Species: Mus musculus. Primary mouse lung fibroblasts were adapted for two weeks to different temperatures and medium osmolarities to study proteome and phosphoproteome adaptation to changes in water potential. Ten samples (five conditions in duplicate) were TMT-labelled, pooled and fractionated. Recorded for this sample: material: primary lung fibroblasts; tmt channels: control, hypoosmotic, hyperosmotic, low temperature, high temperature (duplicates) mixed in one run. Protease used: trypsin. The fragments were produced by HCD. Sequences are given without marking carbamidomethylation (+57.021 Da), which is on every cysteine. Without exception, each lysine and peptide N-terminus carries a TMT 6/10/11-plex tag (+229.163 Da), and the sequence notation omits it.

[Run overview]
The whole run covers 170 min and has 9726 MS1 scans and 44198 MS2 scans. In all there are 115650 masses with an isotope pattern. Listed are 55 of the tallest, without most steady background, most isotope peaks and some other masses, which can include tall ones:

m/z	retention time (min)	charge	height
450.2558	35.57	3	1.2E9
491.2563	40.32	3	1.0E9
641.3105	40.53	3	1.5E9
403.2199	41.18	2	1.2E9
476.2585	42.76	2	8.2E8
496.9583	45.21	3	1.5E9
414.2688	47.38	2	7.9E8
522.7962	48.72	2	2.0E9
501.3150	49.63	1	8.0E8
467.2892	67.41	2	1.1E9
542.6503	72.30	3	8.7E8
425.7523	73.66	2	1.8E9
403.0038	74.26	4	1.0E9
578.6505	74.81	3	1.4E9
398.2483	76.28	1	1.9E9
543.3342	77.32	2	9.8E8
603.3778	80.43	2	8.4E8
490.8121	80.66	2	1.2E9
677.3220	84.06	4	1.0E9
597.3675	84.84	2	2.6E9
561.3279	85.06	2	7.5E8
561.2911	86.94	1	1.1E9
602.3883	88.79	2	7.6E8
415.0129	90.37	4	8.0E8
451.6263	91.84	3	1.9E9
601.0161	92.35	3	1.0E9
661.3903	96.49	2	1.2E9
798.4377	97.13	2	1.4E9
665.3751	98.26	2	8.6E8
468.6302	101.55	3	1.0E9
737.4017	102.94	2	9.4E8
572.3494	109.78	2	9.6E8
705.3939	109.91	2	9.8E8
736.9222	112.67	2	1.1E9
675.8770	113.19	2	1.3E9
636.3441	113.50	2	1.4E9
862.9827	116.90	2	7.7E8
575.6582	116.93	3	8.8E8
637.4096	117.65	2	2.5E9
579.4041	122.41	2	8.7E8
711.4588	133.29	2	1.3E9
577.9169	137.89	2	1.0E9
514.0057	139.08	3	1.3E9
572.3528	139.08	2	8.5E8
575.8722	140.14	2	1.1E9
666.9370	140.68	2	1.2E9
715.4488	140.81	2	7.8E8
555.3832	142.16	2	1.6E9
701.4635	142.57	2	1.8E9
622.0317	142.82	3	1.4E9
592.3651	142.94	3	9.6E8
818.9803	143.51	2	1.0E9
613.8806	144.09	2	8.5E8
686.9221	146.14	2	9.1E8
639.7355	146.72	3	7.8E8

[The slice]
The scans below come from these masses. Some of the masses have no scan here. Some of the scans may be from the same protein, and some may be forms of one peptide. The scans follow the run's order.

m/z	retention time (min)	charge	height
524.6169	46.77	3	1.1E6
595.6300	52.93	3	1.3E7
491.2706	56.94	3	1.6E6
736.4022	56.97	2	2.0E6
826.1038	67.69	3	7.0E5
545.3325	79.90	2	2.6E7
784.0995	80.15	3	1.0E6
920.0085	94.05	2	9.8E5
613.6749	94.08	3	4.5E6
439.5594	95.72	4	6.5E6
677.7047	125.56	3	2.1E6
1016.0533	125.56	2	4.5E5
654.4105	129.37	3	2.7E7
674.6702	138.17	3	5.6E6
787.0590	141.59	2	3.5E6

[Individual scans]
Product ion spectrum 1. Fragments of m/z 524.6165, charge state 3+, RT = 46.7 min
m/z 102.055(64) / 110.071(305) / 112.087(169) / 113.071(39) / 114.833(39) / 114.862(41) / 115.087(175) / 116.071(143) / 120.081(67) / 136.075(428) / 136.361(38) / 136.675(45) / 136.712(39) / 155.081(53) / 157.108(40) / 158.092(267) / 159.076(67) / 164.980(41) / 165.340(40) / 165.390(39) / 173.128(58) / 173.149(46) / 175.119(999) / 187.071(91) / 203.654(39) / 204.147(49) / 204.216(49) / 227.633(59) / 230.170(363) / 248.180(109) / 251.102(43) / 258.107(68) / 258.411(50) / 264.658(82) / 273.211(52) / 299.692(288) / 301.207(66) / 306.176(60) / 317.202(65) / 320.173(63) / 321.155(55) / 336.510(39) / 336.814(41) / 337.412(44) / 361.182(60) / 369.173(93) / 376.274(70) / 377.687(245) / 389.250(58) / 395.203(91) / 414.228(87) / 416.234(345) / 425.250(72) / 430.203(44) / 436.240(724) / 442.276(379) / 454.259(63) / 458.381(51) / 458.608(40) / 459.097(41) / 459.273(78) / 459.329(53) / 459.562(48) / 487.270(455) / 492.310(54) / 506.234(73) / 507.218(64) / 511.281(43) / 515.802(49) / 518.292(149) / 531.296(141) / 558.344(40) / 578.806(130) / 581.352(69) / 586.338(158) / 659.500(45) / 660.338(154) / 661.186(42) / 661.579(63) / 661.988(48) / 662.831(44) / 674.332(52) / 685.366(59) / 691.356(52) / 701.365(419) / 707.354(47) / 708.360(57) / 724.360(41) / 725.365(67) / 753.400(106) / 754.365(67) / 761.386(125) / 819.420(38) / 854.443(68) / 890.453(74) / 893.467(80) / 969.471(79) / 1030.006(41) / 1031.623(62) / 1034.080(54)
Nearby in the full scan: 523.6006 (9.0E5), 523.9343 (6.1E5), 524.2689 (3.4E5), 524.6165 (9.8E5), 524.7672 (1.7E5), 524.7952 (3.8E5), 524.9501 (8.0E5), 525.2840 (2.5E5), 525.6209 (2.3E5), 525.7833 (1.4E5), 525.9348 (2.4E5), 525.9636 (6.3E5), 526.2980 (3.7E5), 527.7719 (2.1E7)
Peaks accounted for:
R-NH3 immonium 112.087
internal PG 155.081
y1-H2O 157.108
y1-NH3 158.092
internal TG 159.076
y1 175.119
internal DA 187.071
cleaved tag 230.170
a1 273.211
y5^2 299.692
b1 301.207
b2 416.234
y4-NH3 425.250
internal TGDR 430.203
y8^2 436.240
y4 442.276
a3 459.273
b3 487.270
a4 558.344
y11^2 578.806
y5-NH3 581.352
b4 586.338
b5 701.365
y7-NH3 753.400
y8-NH3 854.443
y9-NH3 969.471
Match: ADAVDTGDRPGLR
Confidence: confident
Protein: 3',5'-cyclic-AMP phosphodiesterase 4A (Pde4a, O89084)

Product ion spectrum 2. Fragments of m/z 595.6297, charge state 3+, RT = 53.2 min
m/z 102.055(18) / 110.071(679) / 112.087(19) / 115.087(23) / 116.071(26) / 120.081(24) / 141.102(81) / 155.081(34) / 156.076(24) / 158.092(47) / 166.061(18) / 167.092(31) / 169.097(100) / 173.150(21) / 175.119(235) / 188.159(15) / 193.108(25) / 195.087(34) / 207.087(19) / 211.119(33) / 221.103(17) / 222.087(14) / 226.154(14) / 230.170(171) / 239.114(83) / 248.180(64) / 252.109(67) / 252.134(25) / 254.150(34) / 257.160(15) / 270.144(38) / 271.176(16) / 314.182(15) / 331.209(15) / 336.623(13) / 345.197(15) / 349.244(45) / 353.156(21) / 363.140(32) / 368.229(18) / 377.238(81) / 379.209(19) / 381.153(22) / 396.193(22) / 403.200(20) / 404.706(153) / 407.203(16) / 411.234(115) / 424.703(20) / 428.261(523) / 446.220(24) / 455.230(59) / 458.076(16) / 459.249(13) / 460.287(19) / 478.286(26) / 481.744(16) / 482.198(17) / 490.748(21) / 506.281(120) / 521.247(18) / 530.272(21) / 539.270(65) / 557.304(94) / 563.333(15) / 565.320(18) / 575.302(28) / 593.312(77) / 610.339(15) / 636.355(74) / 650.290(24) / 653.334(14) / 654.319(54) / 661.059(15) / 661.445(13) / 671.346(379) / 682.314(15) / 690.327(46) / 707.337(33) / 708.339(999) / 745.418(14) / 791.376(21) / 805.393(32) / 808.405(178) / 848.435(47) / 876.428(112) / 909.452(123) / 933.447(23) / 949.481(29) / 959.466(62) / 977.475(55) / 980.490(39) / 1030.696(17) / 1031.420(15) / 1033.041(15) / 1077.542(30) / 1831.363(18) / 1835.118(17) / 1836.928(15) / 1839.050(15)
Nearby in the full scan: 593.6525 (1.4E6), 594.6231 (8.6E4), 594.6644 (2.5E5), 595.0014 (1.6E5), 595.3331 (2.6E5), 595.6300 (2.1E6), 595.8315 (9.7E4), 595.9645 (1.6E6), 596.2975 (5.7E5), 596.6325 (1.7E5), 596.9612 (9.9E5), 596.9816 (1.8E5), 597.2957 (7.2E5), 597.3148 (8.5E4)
Peaks accounted for:
E immonium 102.055
H immonium 110.071
R-NH3 immonium 112.087
F immonium 120.081
internal PA-CO 141.102
internal PG 155.081
y1-NH3 158.092
internal PA 169.097
y1 175.119
internal TH-CO 211.119
internal TH-H2O 221.103
cleaved tag 230.170
internal TH 239.114
internal HN 252.109
internal PAT-H2O 252.134
internal PGV 254.150
y2-NH3 257.160
internal PAT 270.144
y3-NH3 314.182
y3 331.209
a1 349.244
internal THN 353.156
internal HNE-H2O 363.140
b1 377.238
internal HNE 381.153
y7-NH3^2 396.193
y7^2 404.706
internal PATH 407.203
y4-NH3 411.234
y4 428.261
y8-H2O^2 446.220
y8^2 455.230
a2 478.286
y9-H2O^2 481.744
internal THNE 482.198
y9^2 490.748
b2 506.281
internal PATHN 521.247
y10-H2O^2 530.272
y10^2 539.270
y5 557.304
a3 565.320
b3-H2O 575.302
b3 593.312
internal PATHNE 650.290
y6-H2O 653.334
y6-NH3 654.319
y6 671.346
b4-H2O 690.327
b4 708.339
y7-NH3 791.376
b5 805.393
y7 808.405
a6 848.435
b6 876.428
y8 909.452
a7 949.481
b7-H2O 959.466
b7 977.475
y9 980.490
y10 1077.542
Match: FESDPATHNEPGVR
Confidence: confident
Protein: Septin-11 (Septin11, Q8C1B7)

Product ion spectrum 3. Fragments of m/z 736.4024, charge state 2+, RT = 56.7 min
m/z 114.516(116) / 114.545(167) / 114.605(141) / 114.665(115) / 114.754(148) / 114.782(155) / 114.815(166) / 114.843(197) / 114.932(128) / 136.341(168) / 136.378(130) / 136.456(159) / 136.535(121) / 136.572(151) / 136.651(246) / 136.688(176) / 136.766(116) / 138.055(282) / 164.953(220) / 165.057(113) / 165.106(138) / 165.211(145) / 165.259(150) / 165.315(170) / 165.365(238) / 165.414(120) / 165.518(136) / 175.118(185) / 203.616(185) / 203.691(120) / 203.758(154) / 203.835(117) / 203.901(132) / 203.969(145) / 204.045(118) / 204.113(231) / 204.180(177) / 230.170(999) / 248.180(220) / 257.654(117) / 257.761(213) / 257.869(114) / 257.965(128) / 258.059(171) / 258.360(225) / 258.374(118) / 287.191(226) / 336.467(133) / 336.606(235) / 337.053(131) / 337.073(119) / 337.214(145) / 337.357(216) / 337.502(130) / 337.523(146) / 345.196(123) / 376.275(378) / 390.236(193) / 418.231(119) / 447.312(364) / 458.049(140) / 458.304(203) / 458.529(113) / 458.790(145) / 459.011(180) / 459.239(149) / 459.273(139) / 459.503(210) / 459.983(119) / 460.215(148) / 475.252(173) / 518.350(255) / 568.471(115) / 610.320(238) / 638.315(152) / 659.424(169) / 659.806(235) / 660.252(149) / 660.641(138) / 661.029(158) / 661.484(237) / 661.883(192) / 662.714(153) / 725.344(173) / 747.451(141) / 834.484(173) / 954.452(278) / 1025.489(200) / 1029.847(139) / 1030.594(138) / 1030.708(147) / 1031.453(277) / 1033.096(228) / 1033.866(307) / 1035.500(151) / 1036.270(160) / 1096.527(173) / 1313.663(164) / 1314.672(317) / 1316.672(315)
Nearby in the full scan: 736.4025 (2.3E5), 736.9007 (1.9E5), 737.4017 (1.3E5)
Peaks accounted for:
cleaved tag 230.170
b1 287.191
y1 376.275
a2 390.236
b2 418.231
y2 447.312
b3 475.252
y3 518.350
a4 610.320
b4 638.315
b5 725.344
y5 747.451
y6 834.484
b7 954.452
b8 1025.489
b9 1096.527
Match: GMGYSTQAAK
Confidence: confident
Protein: NEDD8 ultimate buster 1 (Nub1, P54729)

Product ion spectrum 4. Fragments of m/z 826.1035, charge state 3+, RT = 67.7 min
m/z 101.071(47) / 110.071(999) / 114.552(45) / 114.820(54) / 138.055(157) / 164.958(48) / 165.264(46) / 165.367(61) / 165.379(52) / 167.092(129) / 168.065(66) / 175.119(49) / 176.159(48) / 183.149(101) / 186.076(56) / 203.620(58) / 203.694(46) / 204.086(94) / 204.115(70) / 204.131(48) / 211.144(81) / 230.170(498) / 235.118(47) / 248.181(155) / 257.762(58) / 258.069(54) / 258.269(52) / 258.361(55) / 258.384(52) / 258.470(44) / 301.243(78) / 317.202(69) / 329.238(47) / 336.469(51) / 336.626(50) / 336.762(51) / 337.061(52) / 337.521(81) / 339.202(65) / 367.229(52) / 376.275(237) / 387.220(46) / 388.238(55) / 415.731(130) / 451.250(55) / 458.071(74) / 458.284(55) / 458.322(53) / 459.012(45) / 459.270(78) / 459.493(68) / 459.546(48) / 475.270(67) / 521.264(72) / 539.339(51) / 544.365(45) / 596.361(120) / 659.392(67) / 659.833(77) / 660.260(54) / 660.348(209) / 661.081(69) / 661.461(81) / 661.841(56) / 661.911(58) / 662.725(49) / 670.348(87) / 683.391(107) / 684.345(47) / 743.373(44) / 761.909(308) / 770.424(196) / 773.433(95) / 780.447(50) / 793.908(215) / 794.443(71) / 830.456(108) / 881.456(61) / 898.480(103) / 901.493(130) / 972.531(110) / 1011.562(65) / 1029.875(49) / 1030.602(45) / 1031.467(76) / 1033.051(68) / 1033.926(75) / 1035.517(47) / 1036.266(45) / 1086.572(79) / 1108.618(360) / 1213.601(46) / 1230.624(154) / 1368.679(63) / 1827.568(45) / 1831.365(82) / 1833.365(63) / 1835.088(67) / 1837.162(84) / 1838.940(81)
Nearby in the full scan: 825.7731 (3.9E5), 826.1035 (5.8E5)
Peaks accounted for:
Q immonium 101.071
H immonium 110.071
cleaved tag 230.170
b1 317.202
internal PLQ 339.202
y1 376.275
b2 388.238
b3 475.270
y2 539.339
y3 596.361
b5 660.348
y4 683.391
b13^2 684.345
y5 770.424
b6 773.433
b7 830.456
y6-NH3 881.456
y6 898.480
b8 901.493
b9 972.531
y7 1011.562
b10 1086.572
y8 1108.618
b12-NH3 1213.601
b12 1230.624
Match: SASGQLGAANSGHPLQSSGYK at M+1
Confidence: confident
Protein: Zinc finger protein 185 (Zfp185, G5E8W8)

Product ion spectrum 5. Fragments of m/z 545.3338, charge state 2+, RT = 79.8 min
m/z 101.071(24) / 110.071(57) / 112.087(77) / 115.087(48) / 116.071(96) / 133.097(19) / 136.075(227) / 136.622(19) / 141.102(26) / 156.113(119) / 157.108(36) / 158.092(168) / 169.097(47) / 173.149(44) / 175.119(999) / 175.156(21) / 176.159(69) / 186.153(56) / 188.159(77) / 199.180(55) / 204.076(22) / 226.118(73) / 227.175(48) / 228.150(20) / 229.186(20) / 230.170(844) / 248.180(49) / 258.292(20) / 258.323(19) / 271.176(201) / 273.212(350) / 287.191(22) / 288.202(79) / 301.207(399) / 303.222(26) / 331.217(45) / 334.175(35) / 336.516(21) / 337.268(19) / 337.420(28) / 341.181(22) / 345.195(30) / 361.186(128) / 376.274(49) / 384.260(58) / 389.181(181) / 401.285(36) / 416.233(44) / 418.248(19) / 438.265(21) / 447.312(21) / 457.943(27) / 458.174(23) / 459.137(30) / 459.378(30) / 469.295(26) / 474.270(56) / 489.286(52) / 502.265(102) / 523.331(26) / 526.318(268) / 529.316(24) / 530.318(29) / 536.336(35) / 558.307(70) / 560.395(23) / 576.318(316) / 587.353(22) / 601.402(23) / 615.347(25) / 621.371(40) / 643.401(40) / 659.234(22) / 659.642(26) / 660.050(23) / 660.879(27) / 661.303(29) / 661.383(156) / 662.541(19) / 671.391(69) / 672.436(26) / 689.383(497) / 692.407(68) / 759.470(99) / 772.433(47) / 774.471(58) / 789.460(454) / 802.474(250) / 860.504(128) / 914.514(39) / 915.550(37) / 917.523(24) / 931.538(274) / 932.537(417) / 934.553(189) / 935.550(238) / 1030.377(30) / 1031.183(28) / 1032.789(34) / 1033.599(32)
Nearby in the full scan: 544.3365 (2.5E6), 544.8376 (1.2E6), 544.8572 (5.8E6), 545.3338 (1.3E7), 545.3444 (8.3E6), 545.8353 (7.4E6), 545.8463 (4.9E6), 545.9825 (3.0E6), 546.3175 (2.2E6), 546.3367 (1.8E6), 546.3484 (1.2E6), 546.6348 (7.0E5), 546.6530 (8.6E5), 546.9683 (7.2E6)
Peaks accounted for:
R-NH3 immonium 112.087
Y immonium 136.075
internal PA-CO 141.102
y1-H2O 157.108
y1-NH3 158.092
internal PA 169.097
y1 175.119
internal II-CO 199.180
internal PAG 226.118
internal II 227.175
cleaved tag 230.170
y2-NH3 271.176
a1 273.212
y2 288.202
b1 301.207
internal GYI 334.175
y3-NH3 384.260
internal PAGY 389.181
y3 401.285
b3 469.295
internal PAGYI 502.265
b4 526.318
internal PAGYII 615.347
y5 621.371
a5 661.383
b5 689.383
y6 692.407
y7-NH3 772.433
y7 789.460
b7 915.550
Match: APAGYIIR
Confidence: confident
Protein: Zinc finger protein 185 (Zfp185, G5E8W8)
Another precursor seems to contribute: TSASIILR, 2+, precursor 545.34. Ions: b2 418.248, b3 489.286, b4 576.318, y5 601.402, y6 672.436, y7 759.470

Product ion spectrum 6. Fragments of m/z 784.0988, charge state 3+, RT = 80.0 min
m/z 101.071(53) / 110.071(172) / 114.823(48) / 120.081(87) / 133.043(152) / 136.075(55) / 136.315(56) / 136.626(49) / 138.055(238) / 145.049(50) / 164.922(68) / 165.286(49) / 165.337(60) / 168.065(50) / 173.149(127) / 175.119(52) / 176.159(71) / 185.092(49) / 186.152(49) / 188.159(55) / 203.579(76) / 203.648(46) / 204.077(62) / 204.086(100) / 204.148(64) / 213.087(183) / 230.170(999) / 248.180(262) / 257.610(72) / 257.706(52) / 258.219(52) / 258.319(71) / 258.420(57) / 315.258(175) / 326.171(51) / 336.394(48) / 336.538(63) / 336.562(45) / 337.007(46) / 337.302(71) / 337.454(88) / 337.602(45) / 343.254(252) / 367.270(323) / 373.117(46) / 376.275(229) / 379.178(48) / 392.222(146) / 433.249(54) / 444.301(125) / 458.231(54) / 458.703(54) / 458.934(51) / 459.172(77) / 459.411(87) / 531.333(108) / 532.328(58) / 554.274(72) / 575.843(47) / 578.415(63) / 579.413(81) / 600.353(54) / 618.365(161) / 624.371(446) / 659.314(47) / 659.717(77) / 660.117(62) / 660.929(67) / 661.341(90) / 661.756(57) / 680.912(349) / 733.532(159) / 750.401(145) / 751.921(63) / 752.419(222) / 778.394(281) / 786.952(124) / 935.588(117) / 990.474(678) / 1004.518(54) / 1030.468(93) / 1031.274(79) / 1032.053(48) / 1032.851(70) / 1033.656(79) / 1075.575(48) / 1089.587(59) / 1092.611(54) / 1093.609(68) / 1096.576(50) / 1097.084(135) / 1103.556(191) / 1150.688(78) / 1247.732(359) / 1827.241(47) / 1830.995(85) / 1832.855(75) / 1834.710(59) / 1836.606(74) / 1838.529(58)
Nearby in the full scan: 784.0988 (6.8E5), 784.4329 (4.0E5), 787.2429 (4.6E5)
Peaks accounted for:
Q immonium 101.071
C(cam) immonium 133.043
cleaved tag 230.170
a1 315.258
internal PDL 326.171
b1 343.254
y2^2 367.270
internal CPD 373.117
y1 376.275
b2 444.301
b3 531.333
y5^2 532.328
y6^2 575.843
b4-H2O 600.353
b4 618.365
y7^2 624.371
y8^2 680.912
y2 733.532
a5 750.401
b5 778.394
y10^2 786.952
y4 935.588
b7 990.474
y14^2 1004.518
b8 1103.556
y6 1150.688
y7 1247.732
Match: LTSSCPDLPSQSDKK
Confidence: confident
Protein: Syntaxin-17 (Stx17, Q9D0I4)

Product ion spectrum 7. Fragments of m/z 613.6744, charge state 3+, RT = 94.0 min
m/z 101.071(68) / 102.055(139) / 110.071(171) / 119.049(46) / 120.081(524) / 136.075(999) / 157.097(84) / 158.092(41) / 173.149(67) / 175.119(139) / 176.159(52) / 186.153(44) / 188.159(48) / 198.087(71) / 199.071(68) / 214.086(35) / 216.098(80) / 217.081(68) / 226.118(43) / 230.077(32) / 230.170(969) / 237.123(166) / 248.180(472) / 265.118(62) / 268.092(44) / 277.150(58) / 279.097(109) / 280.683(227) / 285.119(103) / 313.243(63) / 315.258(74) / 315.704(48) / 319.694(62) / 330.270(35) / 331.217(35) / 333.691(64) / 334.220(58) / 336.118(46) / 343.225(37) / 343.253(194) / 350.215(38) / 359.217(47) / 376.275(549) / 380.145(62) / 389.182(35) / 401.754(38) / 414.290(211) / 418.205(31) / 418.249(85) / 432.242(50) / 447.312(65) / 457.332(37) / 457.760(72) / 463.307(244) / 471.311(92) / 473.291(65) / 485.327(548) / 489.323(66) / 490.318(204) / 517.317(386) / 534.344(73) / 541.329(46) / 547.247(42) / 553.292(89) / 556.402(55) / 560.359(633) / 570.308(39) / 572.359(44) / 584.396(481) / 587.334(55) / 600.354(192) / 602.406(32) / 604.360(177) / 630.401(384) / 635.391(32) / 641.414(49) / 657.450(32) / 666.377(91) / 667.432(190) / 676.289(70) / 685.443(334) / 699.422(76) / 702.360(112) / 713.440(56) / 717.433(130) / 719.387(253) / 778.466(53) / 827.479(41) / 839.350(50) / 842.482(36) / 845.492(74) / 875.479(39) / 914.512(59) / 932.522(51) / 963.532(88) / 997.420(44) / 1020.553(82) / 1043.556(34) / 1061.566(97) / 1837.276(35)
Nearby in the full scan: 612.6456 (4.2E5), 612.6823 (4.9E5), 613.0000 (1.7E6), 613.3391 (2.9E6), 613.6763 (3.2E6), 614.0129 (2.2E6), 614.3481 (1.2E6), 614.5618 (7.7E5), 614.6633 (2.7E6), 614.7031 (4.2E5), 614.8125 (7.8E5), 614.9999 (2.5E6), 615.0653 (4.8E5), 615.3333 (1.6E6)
Peaks accounted for:
Q immonium 101.071
E immonium 102.055
F immonium 120.081
cleaved tag 230.170
y3^2 280.683
b1 331.217
y1 376.275
b2 418.249
y2 463.307
a3 489.323
b3 517.317
y8-NH3^2 553.292
y3 560.359
a4 602.406
b4 630.401
b5-H2O 699.422
b5 717.433
y5 778.466
b6-H2O 827.479
b6 845.492
b7-H2O 914.512
b7 932.522
b8-H2O 1043.556
b8 1061.566
Match: TSVISQSEFAPSK
Confidence: probable
Protein: Anillin (Anln, Q8K298)

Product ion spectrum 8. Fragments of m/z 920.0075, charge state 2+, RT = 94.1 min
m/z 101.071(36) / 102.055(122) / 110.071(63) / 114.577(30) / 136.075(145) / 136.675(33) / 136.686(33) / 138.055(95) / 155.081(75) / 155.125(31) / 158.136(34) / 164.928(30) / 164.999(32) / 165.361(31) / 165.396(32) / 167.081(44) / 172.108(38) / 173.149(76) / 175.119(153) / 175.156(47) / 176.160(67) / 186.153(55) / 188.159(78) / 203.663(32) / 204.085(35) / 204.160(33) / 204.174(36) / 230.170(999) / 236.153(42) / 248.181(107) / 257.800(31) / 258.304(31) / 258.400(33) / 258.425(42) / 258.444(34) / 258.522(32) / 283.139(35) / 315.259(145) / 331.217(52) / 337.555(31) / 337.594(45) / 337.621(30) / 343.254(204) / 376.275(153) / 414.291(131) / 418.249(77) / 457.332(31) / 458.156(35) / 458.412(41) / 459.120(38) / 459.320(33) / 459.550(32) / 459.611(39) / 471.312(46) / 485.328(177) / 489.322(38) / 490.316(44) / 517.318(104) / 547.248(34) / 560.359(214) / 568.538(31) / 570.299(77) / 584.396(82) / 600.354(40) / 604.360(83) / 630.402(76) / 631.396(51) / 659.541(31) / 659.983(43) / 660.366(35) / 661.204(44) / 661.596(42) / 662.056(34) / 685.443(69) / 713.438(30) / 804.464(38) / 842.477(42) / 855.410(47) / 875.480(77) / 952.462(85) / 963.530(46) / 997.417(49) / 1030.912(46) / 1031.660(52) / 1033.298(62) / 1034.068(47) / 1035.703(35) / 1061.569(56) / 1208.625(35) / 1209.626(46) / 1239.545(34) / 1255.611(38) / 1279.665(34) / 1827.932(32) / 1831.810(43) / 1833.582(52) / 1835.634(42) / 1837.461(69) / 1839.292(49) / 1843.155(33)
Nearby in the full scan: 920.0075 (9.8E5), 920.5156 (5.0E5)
The same neutral mass as scan 7, in a different charge state and at about the same time. Shared peaks include scan 7's b1, b2, b3, b4, b8, y1 and y3.
Peaks accounted for:
Q immonium 101.071
E immonium 102.055
cleaved tag 230.170
b1 331.217
y1 376.275
b2 418.249
a3 489.322
b3 517.318
y3 560.359
b4 630.402
y4 631.396
b8 1061.569
b9 1208.625
y9 1209.626
b10 1279.665
Match: TSVISQSEFAPSK
Confidence: likely
Protein: Anillin (Anln, Q8K298), if the peptide is right

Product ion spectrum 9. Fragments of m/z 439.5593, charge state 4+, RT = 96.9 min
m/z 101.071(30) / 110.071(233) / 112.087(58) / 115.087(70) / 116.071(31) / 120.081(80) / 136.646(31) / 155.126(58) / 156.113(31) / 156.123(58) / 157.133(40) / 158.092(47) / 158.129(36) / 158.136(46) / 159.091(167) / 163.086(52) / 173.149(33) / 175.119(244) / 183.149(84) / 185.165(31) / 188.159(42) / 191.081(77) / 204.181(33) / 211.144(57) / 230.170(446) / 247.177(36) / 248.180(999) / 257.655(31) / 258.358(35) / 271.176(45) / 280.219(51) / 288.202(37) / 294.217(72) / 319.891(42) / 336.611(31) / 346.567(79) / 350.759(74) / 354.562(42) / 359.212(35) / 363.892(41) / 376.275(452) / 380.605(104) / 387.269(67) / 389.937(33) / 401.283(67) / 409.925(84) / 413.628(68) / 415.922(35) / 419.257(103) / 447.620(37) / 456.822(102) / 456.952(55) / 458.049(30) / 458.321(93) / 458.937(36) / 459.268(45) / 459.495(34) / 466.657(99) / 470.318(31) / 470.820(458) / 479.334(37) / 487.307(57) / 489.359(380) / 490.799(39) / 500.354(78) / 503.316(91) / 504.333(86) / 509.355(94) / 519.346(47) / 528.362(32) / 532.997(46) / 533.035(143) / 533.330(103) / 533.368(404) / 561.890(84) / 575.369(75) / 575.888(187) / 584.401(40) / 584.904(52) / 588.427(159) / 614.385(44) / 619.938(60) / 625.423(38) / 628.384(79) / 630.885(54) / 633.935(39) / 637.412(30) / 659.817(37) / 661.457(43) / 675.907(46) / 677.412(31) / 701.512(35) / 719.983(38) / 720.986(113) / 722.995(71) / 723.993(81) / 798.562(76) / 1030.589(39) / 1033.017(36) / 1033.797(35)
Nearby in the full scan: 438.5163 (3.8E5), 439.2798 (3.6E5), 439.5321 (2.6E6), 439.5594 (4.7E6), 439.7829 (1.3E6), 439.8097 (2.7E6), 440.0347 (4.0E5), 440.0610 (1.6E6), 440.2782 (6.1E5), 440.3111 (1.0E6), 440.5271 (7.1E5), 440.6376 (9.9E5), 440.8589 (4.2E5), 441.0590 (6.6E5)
Peaks accounted for:
R-NH3 immonium 112.087
cleaved tag 230.170
b1^2 294.217
b4^3 319.891
b2^2 350.759
y1 376.275
b6^3 389.937
b3^2 401.283
b4-NH3^2 470.820
b4^2 479.334
y2 489.359
b5-NH3^2 519.346
y7^2 528.362
b6-NH3^2 575.888
b6^2 584.401
y8^2 584.904
y3 588.427
b7-NH3^2 625.423
b7^2 633.935
y4 701.512
y5 798.562
Match: KLTRPLVLK
Confidence: confident
Protein: Copine-3 (Cpne3, Q8BT60)

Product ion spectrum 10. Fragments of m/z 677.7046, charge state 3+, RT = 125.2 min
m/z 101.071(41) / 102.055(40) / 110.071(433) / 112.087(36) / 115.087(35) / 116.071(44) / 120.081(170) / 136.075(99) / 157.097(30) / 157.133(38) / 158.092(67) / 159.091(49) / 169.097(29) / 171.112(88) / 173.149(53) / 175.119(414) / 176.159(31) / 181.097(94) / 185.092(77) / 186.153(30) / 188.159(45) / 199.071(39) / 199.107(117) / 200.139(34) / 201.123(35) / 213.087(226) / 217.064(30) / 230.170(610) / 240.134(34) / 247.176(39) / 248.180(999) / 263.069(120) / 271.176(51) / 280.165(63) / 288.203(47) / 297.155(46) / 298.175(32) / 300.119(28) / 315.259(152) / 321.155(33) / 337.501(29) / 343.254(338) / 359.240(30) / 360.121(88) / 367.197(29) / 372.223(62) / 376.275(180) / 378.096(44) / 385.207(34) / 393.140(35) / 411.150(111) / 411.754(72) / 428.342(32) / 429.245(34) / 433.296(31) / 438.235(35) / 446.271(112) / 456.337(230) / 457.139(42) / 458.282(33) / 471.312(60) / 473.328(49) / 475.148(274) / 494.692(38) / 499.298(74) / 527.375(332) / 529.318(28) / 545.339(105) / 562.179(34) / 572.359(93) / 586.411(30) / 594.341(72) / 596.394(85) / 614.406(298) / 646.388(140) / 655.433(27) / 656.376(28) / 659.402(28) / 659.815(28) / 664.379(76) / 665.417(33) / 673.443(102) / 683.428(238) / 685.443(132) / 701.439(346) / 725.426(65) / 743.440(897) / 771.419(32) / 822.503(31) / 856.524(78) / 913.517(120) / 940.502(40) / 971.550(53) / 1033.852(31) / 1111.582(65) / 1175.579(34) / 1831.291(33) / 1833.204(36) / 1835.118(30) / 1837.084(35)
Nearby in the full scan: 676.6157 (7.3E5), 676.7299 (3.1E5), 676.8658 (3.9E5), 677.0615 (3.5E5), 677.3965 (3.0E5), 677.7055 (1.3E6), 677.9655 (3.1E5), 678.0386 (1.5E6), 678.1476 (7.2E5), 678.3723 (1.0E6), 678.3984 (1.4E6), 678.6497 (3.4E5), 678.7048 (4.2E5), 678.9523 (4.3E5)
Peaks accounted for:
R-NH3 immonium 112.087
internal SP-CO 157.097
y1-NH3 158.092
internal PT-CO 171.112
y1 175.119
internal PT-H2O 181.097
internal SP 185.092
internal PT 199.107
internal TV 201.123
internal PD 213.087
cleaved tag 230.170
internal DM(ox) 263.069
y2-NH3 271.176
internal PTV-H2O 280.165
y2 288.203
internal PTV 298.175
internal SPD 300.119
a1 315.259
b1 343.254
y3 359.240
internal PDM(ox) 360.121
y7^2 372.223
internal DM(ox)D 378.096
internal PTVS 385.207
a2 428.342
y4-NH3 429.245
y4 446.271
b2 456.337
internal PDM(ox)D 475.148
b3 527.375
y5 545.339
a4 586.411
b4-H2O 596.394
b4 614.406
y6 646.388
a5 673.443
b5-H2O 683.428
b5 701.439
y7-H2O 725.426
y7 743.440
y8 856.524
b7 913.517
y9 971.550
b9-CH4SO 1111.582
b9 1175.579
Match: IIASSPDM(ox)DLPTVSALR
Confidence: confident
Protein: Pyrroline-5-carboxylate reductase 2 (Pycr2, Q922Q4)

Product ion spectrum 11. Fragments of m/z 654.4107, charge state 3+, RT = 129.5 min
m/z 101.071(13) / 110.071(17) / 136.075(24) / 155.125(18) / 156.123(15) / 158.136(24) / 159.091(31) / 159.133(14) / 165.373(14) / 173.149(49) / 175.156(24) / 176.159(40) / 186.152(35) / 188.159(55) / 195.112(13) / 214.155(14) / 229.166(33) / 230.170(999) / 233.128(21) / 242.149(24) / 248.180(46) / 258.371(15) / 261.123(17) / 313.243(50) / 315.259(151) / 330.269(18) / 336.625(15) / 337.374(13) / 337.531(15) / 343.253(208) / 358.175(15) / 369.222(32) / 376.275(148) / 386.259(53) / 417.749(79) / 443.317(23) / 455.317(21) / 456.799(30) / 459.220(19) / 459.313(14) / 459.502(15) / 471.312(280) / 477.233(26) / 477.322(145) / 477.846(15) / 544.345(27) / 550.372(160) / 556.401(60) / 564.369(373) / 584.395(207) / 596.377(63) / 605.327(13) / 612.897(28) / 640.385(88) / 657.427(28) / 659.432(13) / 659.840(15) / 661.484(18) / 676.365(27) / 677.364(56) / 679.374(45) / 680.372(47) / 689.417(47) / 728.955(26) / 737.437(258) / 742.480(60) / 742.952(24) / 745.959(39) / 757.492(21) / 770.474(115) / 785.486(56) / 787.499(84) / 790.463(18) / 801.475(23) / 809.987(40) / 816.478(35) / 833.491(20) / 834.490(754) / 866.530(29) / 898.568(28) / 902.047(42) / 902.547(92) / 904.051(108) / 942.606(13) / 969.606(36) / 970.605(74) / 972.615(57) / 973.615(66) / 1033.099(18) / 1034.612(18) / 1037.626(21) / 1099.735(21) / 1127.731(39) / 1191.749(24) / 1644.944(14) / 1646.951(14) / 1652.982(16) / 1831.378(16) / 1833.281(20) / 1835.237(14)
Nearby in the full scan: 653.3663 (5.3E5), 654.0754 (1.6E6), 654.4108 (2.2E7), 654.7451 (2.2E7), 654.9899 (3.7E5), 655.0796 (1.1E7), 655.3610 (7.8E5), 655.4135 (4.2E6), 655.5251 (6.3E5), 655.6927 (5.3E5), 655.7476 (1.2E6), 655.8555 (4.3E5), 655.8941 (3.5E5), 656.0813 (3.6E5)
Peaks accounted for:
Q immonium 101.071
Y immonium 136.075
W immonium 159.091
internal PP 195.112
internal QL-CO 214.155
cleaved tag 230.170
internal PY-CO 233.128
internal QL 242.149
internal PY 261.123
a1 315.259
b1 343.253
internal PPY 358.175
y4^2 369.222
y1 376.275
y5^2 417.749
a2 443.317
internal KP 455.317
internal PPYT 459.220
y2-H2O 459.313
b2 471.312
y2 477.322
internal WK 544.345
a3 556.401
b5^2 564.369
b3 584.395
y6^2 596.377
b6^2 612.897
y3 640.385
internal LWK 657.427
y7^2 689.417
y4 737.437
a4 742.480
b8^2 742.952
y8^2 745.959
b4 770.474
internal QLWK 785.486
y9-NH3^2 801.475
y9^2 809.987
y5-H2O 816.478
y5 834.490
a5 1099.735
b5 1127.731
y6 1191.749
Match: IQLWKPPYTK
Confidence: confident
Protein: NEDD8 ultimate buster 1 (Nub1, P54729)

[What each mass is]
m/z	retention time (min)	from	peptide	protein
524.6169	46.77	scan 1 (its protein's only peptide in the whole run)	ADAVDTGDRPGLR	Pde4a (rests on one peptide)
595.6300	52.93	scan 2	FESDPATHNEPGVR	Septin11
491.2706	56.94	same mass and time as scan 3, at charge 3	GMGYSTQAAK	Nub1
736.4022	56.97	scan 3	GMGYSTQAAK	Nub1
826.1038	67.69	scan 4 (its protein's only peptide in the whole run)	SASGQLGAANSGHPLQSSGYK at M+1	Zfp185 (rests on one peptide)
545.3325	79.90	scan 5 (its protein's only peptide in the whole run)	APAGYIIR	Zfp185 (rests on one peptide)
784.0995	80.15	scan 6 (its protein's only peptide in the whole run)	LTSSCPDLPSQSDKK	Stx17 (rests on one peptide)
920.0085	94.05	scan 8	TSVISQSEFAPSK (uncertain)	Anln, if the peptide is right
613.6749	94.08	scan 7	TSVISQSEFAPSK	Anln
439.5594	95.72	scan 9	KLTRPLVLK	Cpne3
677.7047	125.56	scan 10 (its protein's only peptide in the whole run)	IIASSPDM(ox)DLPTVSALR	Pycr2 (rests on one peptide)
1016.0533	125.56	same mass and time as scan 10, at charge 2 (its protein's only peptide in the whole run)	IIASSPDM(ox)DLPTVSALR	Pycr2 (rests on one peptide)
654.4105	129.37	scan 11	IQLWKPPYTK	Nub1
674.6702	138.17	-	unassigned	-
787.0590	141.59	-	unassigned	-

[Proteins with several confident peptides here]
- Scans 3 and 11: 2 peptides of NEDD8 ultimate buster 1 (Nub1, P54729). These scans cover residues 20-29 and 440-449 of its 614 residues.
- Scans 4 and 5: 2 peptides of Zinc finger protein 185 (Zfp185, G5E8W8). These scans cover residues 81-88 and 114-134 of its 486 residues.